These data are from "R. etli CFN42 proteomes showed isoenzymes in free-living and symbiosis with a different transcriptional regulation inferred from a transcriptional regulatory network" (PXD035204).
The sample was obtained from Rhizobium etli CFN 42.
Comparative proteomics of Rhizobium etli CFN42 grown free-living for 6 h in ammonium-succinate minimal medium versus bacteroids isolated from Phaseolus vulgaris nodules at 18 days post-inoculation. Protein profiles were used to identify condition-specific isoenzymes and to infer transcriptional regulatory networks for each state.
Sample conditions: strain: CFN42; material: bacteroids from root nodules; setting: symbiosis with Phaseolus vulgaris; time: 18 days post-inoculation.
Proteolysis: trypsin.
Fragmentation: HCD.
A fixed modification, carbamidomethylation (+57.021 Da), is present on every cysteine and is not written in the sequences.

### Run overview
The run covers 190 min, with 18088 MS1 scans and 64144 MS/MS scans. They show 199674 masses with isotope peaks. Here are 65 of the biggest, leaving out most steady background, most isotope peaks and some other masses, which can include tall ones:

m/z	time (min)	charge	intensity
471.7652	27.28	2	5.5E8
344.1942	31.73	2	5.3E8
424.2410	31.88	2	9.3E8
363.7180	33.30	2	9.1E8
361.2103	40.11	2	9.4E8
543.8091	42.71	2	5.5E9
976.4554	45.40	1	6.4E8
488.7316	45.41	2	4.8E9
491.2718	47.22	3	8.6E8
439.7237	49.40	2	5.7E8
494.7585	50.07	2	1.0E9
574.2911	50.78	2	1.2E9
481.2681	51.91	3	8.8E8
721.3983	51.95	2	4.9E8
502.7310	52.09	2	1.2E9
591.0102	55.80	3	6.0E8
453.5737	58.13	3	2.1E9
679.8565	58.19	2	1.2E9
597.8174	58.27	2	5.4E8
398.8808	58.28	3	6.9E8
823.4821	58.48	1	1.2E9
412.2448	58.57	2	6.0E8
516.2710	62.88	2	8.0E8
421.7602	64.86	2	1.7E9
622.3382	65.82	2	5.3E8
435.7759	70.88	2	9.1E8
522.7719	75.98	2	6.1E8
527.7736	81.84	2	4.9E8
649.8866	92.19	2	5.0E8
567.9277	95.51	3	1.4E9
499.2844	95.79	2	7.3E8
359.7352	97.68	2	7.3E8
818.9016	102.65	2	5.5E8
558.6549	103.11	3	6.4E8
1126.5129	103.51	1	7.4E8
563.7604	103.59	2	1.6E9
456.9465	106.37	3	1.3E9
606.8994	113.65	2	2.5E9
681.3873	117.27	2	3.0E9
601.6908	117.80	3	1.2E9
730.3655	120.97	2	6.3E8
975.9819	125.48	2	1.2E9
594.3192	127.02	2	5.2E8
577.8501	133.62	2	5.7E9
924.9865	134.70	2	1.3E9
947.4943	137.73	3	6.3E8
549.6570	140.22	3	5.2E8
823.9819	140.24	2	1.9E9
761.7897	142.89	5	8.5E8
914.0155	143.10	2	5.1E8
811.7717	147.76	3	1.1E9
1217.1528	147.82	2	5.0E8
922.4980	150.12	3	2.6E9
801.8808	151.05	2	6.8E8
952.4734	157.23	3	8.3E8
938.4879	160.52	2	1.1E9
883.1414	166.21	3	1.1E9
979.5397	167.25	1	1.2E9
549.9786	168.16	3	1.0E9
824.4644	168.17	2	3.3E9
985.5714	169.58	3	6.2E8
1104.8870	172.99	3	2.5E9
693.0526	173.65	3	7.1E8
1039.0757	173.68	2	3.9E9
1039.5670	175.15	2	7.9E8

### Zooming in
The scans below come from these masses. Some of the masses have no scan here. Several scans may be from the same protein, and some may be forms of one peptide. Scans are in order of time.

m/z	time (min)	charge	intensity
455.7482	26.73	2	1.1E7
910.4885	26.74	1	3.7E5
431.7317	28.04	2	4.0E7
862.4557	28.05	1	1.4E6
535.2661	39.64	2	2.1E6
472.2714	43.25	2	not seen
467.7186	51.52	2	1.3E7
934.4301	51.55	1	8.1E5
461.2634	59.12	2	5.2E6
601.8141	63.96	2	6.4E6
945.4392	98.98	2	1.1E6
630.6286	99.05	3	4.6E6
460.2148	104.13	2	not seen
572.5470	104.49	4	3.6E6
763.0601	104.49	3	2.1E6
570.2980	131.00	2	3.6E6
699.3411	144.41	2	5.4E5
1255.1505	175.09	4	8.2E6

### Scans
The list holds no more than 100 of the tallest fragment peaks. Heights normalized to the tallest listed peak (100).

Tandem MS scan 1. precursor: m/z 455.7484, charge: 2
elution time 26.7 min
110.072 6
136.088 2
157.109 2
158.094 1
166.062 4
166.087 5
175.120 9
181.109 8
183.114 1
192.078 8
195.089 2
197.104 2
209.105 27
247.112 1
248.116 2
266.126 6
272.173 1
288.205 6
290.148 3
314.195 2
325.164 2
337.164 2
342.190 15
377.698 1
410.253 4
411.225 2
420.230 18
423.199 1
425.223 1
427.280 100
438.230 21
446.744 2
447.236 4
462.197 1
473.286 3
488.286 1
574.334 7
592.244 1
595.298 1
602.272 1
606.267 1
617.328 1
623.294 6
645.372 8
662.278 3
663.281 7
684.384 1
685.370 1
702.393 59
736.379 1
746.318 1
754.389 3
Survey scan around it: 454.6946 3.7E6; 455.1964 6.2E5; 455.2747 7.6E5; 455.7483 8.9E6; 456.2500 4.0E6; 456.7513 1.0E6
Potential peptides:
- AHGATGAAVR - 0.99
Ions assigned: 110.07 immonium H, 157.11 y1-H2O, 158.09 y1-NH3, 175.12 y1, 181.11 a2, 195.09 internal-HG, 209.11 b2, 266.13 b3, 337.16 b4, 411.23 y9-H2O++, 420.23 y9++, 446.74 prec-H2O++, 447.24 prec-NH3++, 473.29 y5, 574.33 y6, 645.37 y7, 684.38 y8-H2O, 685.37 y8-NH3, 702.39 y8, 736.38 b9

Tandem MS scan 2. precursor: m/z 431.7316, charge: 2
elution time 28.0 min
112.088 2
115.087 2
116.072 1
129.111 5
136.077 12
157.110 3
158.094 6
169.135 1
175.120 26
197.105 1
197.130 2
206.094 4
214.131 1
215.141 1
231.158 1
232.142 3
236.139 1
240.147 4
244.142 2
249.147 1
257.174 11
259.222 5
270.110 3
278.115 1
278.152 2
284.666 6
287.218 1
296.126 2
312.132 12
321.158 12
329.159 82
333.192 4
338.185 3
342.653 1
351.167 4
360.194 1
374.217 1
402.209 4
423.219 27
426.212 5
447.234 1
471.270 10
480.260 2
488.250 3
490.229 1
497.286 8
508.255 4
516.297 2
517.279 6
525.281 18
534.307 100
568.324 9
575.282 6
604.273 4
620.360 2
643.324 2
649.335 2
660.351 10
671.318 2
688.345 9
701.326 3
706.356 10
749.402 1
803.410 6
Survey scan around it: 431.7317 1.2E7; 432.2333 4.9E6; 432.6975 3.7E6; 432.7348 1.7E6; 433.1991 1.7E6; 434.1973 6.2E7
Potential peptides:
- RGDPVYR - 0.99
Ions assigned: 112.09 immonium R-NH3, 136.08 immonium Y, 157.11 y1-H2O, 158.09 y1-NH3, 169.14 internal-PV-CO, 175.12 y1, 197.11 b2-NH3, 197.13 internal-PV, 214.13 b2, 270.11 internal-GDP, 312.13 b3-NH3, 321.16 y2-NH3, 329.16 b3, 338.19 y2, 360.19 internal-PVY, 423.22 prec-NH3++, 426.21 b4, 497.29 a5, 508.26 b5-NH3, 516.30 y4-H2O, 517.28 y4-NH3, 525.28 b5, 534.31 y4, 649.34 y5, 660.35 a6, 671.32 b6-NH3, 688.35 b6, 706.36 y6

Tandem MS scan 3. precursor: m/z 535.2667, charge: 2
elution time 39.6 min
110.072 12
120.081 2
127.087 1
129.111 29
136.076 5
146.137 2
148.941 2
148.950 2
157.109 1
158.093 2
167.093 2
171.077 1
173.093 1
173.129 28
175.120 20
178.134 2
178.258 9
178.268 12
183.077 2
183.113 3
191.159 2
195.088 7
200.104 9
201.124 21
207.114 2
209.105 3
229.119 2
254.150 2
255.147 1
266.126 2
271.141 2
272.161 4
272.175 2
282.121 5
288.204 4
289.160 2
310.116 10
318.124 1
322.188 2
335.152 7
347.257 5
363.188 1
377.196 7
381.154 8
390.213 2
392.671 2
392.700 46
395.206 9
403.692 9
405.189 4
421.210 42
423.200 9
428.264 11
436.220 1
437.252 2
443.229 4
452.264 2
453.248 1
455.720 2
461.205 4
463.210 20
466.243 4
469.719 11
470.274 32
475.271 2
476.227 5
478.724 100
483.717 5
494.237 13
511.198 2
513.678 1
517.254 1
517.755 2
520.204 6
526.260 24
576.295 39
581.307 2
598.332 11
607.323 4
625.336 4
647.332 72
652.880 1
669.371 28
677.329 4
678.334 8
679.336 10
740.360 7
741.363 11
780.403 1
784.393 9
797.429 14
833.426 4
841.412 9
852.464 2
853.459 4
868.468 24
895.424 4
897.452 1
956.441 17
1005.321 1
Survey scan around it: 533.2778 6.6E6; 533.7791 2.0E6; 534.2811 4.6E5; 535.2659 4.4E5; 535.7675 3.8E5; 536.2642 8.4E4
Potential peptides:
- LN(deam)GHALQCR - 0.99
Ions assigned: 110.07 immonium H, 157.11 y1-H2O, 158.09 y1-NH3, 167.09 internal-GH-CO, 175.12 y1, 195.09 internal-GH, 201.12 a2, 209.11 internal-HA, 229.12 b2, 266.13 internal-GHA, 310.12 internal-N(deam)GH, 318.12 y2-NH3, 322.19 internal-HAL, 335.15 y2, 381.15 internal-N(deam)GHA, 392.70 y6++, 395.21 a4, 405.19 b4-H2O, 421.21 y7++, 423.20 b4, 463.21 y3, 466.24 a5, 476.23 b5-H2O, 478.72 y8++, 494.24 b5, 526.26 prec-H2O++, 576.30 y4, 607.32 b6, 647.33 y5, 784.39 y6, 841.41 y7, 956.44 y8

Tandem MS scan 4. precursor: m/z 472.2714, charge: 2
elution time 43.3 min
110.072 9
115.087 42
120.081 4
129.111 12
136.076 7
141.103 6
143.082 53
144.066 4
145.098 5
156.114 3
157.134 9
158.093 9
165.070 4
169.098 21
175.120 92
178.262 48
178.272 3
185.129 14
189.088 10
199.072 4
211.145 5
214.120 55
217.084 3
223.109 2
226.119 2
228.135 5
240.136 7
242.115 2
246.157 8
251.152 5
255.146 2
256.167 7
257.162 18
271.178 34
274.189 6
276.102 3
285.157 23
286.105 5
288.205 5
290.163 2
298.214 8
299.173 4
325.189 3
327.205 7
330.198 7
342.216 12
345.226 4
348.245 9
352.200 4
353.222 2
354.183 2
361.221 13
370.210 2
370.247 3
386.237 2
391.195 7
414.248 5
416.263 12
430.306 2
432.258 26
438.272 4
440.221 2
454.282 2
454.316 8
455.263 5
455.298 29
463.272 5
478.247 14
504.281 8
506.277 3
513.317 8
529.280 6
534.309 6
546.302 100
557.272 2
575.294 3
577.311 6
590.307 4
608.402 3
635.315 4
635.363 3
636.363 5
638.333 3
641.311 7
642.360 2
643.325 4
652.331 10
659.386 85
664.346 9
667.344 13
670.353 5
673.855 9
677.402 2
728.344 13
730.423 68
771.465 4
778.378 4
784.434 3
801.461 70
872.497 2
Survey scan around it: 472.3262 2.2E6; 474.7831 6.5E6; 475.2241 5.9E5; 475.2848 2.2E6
Potential peptides:
- AAAALNASVR - 0.99
Ions assigned: 115.09 a2, 143.08 b2, 157.13 internal-AL-CO, 158.09 y1-NH3, 175.12 y1, 185.13 internal-AL, 214.12 b3, 228.14 internal-LN, 256.17 internal-AAL, 257.16 y2-NH3, 274.19 y2, 285.16 b4, 299.17 internal-ALN, 327.21 internal-AAAL, 330.20 y6++, 361.22 y3, 370.21 internal-AALN, 414.25 y4-H2O, 432.26 y4, 529.28 y5-NH3, 546.30 y5, 642.36 y6-NH3, 659.39 y6, 670.35 b8, 730.42 y7, 784.43 y8-NH3, 801.46 y8, 872.50 y9

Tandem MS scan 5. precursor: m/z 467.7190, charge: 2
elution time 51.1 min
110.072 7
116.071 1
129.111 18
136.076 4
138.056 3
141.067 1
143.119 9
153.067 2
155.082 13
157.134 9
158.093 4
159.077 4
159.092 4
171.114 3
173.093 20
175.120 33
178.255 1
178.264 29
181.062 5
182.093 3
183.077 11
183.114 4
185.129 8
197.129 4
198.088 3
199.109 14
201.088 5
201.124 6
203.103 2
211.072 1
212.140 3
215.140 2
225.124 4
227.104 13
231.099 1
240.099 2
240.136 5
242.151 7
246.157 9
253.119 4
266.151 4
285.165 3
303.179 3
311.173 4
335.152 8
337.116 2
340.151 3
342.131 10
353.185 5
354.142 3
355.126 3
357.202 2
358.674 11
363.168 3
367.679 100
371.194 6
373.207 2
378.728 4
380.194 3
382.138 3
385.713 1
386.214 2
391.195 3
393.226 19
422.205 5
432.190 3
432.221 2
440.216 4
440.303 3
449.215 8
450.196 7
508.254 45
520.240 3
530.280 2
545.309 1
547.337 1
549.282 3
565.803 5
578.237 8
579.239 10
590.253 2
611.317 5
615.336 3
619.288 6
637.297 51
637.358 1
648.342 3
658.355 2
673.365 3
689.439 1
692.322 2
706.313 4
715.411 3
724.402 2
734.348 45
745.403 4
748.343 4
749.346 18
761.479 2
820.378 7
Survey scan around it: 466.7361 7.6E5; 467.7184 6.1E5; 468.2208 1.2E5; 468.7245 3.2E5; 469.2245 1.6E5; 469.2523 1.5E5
Potential peptides:
- EAPEDFAR - 0.99
Ions assigned: 158.09 y1-NH3, 173.09 a2, 175.12 y1, 183.08 b2-H2O, 199.11 internal-PE-CO, 201.09 b2, 227.10 internal-PE, 246.16 y2, 342.13 internal-PED, 358.67 y6-H2O++, 367.68 y6++, 393.23 y3, 508.25 y4, 619.29 y5-H2O, 637.30 y5, 734.35 y6

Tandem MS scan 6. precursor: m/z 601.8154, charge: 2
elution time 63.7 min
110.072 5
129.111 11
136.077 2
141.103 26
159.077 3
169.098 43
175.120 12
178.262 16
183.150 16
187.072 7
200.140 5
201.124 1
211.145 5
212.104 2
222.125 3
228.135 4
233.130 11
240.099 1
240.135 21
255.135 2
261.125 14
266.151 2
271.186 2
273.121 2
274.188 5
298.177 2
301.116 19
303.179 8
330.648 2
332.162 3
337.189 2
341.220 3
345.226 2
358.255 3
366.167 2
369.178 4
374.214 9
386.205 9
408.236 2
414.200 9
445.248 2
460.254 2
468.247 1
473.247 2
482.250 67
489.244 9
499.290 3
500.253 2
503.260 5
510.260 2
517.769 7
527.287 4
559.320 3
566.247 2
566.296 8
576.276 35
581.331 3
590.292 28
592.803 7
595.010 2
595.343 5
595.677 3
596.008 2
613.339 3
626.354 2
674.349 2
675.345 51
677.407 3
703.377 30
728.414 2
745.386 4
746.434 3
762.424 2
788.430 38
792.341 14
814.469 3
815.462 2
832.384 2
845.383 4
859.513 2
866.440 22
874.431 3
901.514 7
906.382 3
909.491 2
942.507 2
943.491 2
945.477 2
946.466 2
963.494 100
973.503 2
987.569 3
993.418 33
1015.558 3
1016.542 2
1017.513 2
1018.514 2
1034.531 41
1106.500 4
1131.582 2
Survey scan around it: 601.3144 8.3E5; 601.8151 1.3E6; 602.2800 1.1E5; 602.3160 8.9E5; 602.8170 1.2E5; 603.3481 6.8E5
Potential peptides:
- APAPYLSEAQR - 0.99
Ions assigned: 136.08 immonium Y, 141.10 a2, 169.10 b2, 175.12 y1, 201.12 internal-LS, 222.13 b3-H2O, 233.13 internal-PY-CO, 240.14 b3, 261.13 internal-PY, 266.15 internal-PAP, 303.18 y2, 332.16 internal-APY, 337.19 b4, 374.21 y3, 445.25 internal-APYL, 473.25 y8-H2O++, 482.25 y8++, 500.25 b5, 503.26 y4, 517.77 y9++, 566.30 y10++, 590.29 y5, 613.34 b6, 703.38 y6, 866.44 y7, 945.48 y8-H2O, 946.47 y8-NH3, 963.49 y8, 1017.51 y9-NH3, 1018.51 y9-NH3 13C, 1034.53 y9, 1131.58 y10
Likely also present: GENLLVSGEQR [z=2] - 187.07 b2, 301.12 b3, 414.20 b4, 489.24 y4, 527.29 b5, 576.28 y5, 626.35 b6, 675.35 y6, 788.43 y7, 901.51 y8, 1015.56 y9

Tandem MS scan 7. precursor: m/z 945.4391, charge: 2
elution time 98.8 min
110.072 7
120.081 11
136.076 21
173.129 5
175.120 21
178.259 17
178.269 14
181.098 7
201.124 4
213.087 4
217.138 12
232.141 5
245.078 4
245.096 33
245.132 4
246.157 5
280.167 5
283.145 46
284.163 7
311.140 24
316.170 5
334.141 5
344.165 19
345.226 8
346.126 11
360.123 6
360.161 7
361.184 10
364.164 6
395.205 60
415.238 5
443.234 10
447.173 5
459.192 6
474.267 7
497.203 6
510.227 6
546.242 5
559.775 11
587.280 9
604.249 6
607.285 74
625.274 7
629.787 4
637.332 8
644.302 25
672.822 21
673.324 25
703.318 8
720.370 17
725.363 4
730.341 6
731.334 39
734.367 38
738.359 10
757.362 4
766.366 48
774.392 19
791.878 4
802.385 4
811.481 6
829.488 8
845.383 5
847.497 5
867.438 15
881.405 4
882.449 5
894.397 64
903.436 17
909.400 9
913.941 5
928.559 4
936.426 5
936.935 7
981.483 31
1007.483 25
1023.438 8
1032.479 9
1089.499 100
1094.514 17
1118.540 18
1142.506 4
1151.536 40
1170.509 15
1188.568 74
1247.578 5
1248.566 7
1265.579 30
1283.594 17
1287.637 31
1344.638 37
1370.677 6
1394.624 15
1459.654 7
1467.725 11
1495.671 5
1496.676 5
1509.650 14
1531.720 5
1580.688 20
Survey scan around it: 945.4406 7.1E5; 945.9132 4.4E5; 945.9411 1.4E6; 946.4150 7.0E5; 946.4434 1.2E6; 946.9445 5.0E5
Potential peptides:
- VTTEDPEHNFIPDYGR - 0.99
Ions assigned: 110.07 immonium H, 120.08 immonium F, 136.08 immonium Y, 173.13 a2, 175.12 y1, 201.12 b2, 232.14 y2, 284.16 b3-H2O, 346.13 internal-TED, 364.16 internal-PEH, 395.21 y3, 447.17 internal-TTED, 546.24 b5, 559.78 y9++, 607.29 y5, 625.27 internal-PEHNF, 672.82 y11++, 673.32 y11++ 13C, 720.37 y6, 730.34 y12++, 738.36 internal-PEHNFI, 845.38 y14++, 867.44 y7, 881.41 a8, 909.40 b8, 936.43 prec-H2O++, 936.94 prec-NH3++, 981.48 y8, 1023.44 b9, 1118.54 y9, 1170.51 b10, 1247.58 y10, 1265.58 b11-H2O, 1283.59 b11, 1344.64 y11, 1459.65 y12, 1495.67 b13, 1496.68 b13 13C
Likely also present: MLDPM(ox)VVGEEHYEVAR [z=2] - 245.13 b2, 246.16 y2, 345.23 y3, 360.16 b3, 474.27 y4, 604.25 b5, 637.33 y5, 703.32 b6, 774.39 y6, 802.39 b7, 903.44 y7, 1032.48 y8, 1089.50 y9, 1188.57 y10, 1287.64 y11, 1531.72 y13

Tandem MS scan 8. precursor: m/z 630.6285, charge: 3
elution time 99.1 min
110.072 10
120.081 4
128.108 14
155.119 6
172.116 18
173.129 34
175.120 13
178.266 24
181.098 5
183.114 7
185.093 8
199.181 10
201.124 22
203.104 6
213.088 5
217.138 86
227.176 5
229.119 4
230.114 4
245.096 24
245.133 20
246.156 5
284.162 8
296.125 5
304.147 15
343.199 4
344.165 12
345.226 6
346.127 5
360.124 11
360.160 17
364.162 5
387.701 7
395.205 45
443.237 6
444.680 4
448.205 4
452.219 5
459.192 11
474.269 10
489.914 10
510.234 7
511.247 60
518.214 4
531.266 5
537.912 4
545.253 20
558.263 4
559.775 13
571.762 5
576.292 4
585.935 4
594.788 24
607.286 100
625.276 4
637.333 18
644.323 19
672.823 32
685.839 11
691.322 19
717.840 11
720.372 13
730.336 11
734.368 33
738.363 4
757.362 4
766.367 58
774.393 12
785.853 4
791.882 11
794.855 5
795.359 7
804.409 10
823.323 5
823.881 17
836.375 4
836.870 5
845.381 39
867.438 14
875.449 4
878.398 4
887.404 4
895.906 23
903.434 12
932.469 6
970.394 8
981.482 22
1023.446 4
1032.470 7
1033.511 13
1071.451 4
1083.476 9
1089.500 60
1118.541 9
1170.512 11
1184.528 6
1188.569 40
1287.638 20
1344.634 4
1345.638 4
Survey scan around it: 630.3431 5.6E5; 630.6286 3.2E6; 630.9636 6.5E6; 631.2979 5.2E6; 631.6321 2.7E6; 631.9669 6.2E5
The same neutral mass as scan 7, at another charge and at about the same time. The peaks in common include that scan's y7, y8, y9, y9++, y11, y11++, y12++ and y14++.
Potential peptides:
- VTTEDPEHNFIPDYGR - 0.99
Ions assigned: 110.07 immonium H, 120.08 immonium F, 173.13 a2, 175.12 y1, 183.11 b2-H2O, 201.12 b2, 284.16 b3-H2O, 304.15 y5++, 346.13 internal-TED, 364.16 internal-PEH, 395.21 y3, 510.23 y4, 559.78 y9++, 607.29 y5, 625.28 internal-PEHNF, 672.82 y11++, 720.37 y6, 730.34 y12++, 738.36 internal-PEHNFI, 785.85 y13-H2O++, 794.86 y13++, 795.36 y13++ 13C, 836.38 y14-H2O++, 836.87 y14-NH3++, 845.38 y14++, 867.44 y7, 895.91 y15++, 981.48 y8, 1023.45 b9, 1118.54 y9, 1170.51 b10, 1344.63 y11, 1345.64 y11 13C
Likely also present: MLDPM(ox)VVGEEHYEVAR [z=3] - 245.13 b2, 246.16 y2, 345.23 y3, 360.16 b3, 474.27 y4, 637.33 y5, 774.39 y6, 903.43 y7, 1089.50 y9, 1188.57 y10, 1287.64 y11

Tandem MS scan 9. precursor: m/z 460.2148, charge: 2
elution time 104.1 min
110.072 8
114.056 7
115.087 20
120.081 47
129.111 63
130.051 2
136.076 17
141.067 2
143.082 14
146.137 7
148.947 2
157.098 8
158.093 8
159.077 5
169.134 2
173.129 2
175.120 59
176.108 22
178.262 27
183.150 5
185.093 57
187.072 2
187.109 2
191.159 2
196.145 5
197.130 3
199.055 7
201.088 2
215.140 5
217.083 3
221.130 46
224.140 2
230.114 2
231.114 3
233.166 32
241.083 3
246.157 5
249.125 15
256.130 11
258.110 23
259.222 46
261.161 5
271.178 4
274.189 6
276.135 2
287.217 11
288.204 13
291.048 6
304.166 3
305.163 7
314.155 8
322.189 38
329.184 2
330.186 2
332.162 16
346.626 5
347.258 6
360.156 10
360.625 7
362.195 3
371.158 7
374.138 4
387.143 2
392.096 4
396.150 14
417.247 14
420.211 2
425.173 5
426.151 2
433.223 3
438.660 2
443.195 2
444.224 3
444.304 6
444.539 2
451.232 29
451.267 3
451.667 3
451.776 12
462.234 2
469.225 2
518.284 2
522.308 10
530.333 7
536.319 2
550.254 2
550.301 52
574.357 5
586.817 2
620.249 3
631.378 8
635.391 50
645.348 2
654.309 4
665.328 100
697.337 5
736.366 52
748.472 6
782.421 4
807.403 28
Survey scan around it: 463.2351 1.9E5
Potential peptides: unknown

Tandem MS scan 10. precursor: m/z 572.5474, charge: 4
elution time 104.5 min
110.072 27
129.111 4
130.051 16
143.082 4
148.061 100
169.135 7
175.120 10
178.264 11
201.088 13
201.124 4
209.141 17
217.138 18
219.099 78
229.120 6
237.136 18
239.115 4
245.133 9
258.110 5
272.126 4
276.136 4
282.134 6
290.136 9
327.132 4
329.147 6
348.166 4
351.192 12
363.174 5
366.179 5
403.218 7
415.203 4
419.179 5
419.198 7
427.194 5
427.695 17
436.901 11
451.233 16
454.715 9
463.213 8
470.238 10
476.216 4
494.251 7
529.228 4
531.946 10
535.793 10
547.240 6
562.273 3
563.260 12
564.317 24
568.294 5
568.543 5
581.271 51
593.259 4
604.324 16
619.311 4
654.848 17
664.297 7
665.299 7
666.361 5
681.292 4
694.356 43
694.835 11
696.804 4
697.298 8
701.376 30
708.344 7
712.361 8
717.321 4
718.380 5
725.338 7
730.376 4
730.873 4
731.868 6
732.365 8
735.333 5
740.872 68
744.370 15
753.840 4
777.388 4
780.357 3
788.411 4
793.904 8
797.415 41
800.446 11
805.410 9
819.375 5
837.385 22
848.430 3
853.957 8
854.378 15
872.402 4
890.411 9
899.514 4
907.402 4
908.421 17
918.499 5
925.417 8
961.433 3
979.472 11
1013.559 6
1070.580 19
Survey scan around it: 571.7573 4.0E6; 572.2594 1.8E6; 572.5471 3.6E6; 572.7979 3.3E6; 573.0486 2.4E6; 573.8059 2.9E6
Potential peptides:
- HVESQILGDTHGNVVHLFER - 0.99
Ions assigned: 110.07 immonium H, 175.12 y1, 201.12 internal-VE-CO, 209.14 a2, 229.12 internal-VE, 237.14 b2, 239.12 internal-TH, 282.13 b5-H2O++, 348.17 b3-H2O, 351.19 y5++, 366.18 b3, 403.22 y10+++, 436.90 y11+++, 451.23 y3, 494.25 y13+++, 531.95 y14+++, 535.79 y9++, 563.26 b5-H2O, 564.32 y4, 568.29 prec-NH3++++, 568.54 prec-NH3++++ 13C, 581.27 b5, 604.32 y10++, 654.85 y11++, 666.36 a6, 694.36 b6, 694.84 b13++, 701.38 y5, 712.36 y12++, 731.87 y13-H2O++, 732.37 y13-NH3++, 740.87 y13++, 744.37 b14++, 788.41 y14-H2O++, 793.90 b15++, 797.42 y14++, 800.45 y6, 853.96 y15++, 899.51 y7, 1013.56 y8, 1070.58 y9

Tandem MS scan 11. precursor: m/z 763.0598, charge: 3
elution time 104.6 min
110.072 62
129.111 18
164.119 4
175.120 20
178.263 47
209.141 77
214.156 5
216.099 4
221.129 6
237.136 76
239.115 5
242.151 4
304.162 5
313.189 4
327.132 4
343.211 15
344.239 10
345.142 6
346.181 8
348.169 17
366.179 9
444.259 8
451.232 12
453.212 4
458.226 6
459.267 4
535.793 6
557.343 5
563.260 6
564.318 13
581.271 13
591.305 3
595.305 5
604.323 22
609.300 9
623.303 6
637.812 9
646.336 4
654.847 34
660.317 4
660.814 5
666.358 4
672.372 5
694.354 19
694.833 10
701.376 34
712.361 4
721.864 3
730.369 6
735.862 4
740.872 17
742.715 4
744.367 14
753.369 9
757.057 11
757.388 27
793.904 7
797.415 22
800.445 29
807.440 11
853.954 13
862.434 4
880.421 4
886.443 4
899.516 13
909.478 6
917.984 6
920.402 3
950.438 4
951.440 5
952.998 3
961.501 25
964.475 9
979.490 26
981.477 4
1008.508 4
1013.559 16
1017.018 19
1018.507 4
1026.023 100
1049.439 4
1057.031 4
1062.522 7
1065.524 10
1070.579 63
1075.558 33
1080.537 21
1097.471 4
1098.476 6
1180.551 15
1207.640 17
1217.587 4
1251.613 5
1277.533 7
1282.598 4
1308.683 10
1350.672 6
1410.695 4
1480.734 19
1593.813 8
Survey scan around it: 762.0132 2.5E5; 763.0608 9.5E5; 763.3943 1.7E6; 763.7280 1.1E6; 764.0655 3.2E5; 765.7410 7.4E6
The same neutral mass as scan 10, in a different charge state and at about the same time. Recurring here: that scan's y9, y9++, y10++, y11++, y12++, y13++, y14++ and y15++.
Potential peptides:
- HVESQILGDTHGNVVHLFER - 0.99
Ions assigned: 110.07 immonium H, 175.12 y1, 209.14 a2, 214.16 internal-QI-CO, 216.10 internal-SQ, 237.14 b2, 239.12 internal-TH, 242.15 internal-QI, 304.16 y2, 313.19 internal-NVV, 327.13 internal-ESQ-H2O, 345.14 internal-ESQ, 348.17 b3-H2O, 366.18 b3, 451.23 y3, 453.21 b4, 458.23 internal-ESQI, 535.79 y9++, 563.26 b5-H2O, 564.32 y4, 581.27 b5, 604.32 y10++, 609.30 b11++, 637.81 b12++, 646.34 y11-NH3++, 654.85 y11++, 666.36 a6, 694.35 b6, 694.83 b13++, 701.38 y5, 712.36 y12++, 735.86 b14-NH3++, 740.87 y13++, 744.37 b14++, 757.06 prec-H2O+++, 757.39 prec-NH3+++, 793.90 b15++, 797.42 y14++, 800.45 y6, 807.44 b7, 853.95 y15++, 862.43 b16++, 899.52 y7, 909.48 y16-NH3++, 917.98 y16++, 961.50 y17++, 979.49 b9, 1013.56 y8, 1017.02 y18-H2O++, 1026.02 y18++, 1057.03 b19++, 1062.52 b10-H2O, 1070.58 y9, 1075.56 y19++, 1080.54 b10, 1207.64 y10, 1217.59 b11, 1308.68 y11, 1480.73 y13, 1593.81 y14

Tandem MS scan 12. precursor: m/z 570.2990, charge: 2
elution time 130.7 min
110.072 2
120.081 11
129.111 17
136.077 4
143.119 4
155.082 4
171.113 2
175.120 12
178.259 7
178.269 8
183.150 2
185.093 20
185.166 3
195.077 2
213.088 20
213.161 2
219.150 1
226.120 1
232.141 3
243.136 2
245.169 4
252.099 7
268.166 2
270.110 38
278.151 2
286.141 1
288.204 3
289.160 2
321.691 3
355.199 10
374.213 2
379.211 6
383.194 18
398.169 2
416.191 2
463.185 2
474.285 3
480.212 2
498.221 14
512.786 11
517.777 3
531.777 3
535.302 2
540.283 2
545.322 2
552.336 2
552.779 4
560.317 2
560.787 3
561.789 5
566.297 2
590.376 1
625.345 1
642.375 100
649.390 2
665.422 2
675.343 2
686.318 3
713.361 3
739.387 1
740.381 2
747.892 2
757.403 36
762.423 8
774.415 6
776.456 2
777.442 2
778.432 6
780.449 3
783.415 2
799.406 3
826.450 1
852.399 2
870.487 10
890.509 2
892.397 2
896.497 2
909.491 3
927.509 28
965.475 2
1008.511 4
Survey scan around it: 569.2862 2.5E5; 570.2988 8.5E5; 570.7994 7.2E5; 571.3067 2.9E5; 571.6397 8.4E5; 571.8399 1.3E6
Potential peptides:
- DPGLDPAWIR - 0.99
Ions assigned: 143.12 internal-GL-CO, 155.08 internal-PG, 171.11 internal-GL, 175.12 y1, 185.09 a2, 195.08 b2-H2O, 213.09 b2, 252.10 b3-H2O, 268.17 internal-PGL, 270.11 b3, 286.14 internal-GLD, 288.20 y2, 321.69 y5++, 355.20 a4, 383.19 b4, 474.29 y3, 480.21 b5-H2O, 498.22 b5, 512.79 y9++, 545.32 y4, 561.79 prec-NH3++, 625.35 y5-NH3, 642.38 y5, 739.39 y6-H2O, 740.38 y6-NH3, 757.40 y6, 852.40 b8, 870.49 y7, 909.49 y8-H2O, 927.51 y8, 965.48 b9

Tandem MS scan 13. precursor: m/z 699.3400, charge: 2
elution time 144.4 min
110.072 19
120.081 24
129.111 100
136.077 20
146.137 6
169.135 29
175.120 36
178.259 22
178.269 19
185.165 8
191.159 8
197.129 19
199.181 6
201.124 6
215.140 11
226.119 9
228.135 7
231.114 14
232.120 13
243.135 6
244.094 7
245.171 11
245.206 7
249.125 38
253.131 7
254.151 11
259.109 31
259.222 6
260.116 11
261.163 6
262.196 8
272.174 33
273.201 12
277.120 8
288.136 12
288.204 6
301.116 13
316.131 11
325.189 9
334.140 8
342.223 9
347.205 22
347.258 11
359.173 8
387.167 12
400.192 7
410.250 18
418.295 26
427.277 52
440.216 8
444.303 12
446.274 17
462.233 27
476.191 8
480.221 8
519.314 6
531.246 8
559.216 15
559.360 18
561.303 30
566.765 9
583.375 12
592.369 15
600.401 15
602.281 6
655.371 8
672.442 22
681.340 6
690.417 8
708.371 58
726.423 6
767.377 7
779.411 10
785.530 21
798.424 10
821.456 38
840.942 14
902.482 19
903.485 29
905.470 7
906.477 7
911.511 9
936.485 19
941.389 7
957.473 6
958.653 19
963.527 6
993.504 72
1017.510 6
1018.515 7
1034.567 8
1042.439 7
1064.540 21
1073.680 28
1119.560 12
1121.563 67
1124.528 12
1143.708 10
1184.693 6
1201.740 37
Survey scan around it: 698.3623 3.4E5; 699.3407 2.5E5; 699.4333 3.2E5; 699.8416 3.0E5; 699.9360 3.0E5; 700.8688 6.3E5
Potential peptides:
- EFGAGDLFVDATR - 0.99
Ions assigned: 120.08 immonium F, 175.12 y1, 244.09 internal-AGD, 249.13 a2, 259.11 b2-H2O, 277.12 b2, 301.12 internal-GAGD, 316.13 b3-H2O, 334.14 b3, 347.21 y3, 387.17 b4-H2O, 462.23 y4, 559.22 b6-H2O, 561.30 y5, 708.37 y6, 821.46 y7, 936.49 y8, 993.50 y9, 1064.54 y10, 1121.56 y11

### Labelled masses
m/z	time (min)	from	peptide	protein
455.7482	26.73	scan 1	AHGATGAAVR	pyc
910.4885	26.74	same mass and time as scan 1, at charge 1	AHGATGAAVR	pyc
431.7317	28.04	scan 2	RGDPVYR	Hypothetical conserved protein (Q2K4H0)
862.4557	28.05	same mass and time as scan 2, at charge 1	RGDPVYR	Hypothetical conserved protein (Q2K4H0)
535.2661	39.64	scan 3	LN(deam)GHALQCR	pyc
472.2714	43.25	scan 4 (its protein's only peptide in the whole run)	AAAALNASVR	Hypothetical conserved protein (Q2K7I1) (rests on one peptide)
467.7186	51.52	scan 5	EAPEDFAR	Hypothetical conserved protein (Q2K4H0)
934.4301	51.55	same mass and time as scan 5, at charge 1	EAPEDFAR	Hypothetical conserved protein (Q2K4H0)
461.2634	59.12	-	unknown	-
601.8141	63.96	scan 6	APAPYLSEAQR	pyc
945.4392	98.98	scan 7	VTTEDPEHNFIPDYGR	pyc
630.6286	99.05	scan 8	VTTEDPEHNFIPDYGR	pyc
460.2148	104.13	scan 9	unknown	-
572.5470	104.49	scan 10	HVESQILGDTHGNVVHLFER	pyc
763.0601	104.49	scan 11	HVESQILGDTHGNVVHLFER	pyc
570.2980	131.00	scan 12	DPGLDPAWIR	pyc
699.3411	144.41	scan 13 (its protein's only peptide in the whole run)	EFGAGDLFVDATR	Gualylate cyclase protein (Q2K8M1) (rests on one peptide)
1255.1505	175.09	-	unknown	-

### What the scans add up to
- Scans 1, 3, 6, 7, 8, 10, 11 and 12: 6 peptides of Pyruvate carboxylase (pyc, Q2K340). These scans cover residues 216-235, 250-260, 345-369, 799-808 and 1067-1076 of its 1154 residues.
- Scans 2 and 5: 2 peptides of Hypothetical conserved protein (RHE_CH03510, Q2K4H0). These scans cover residues 9-23 of its 112 residues.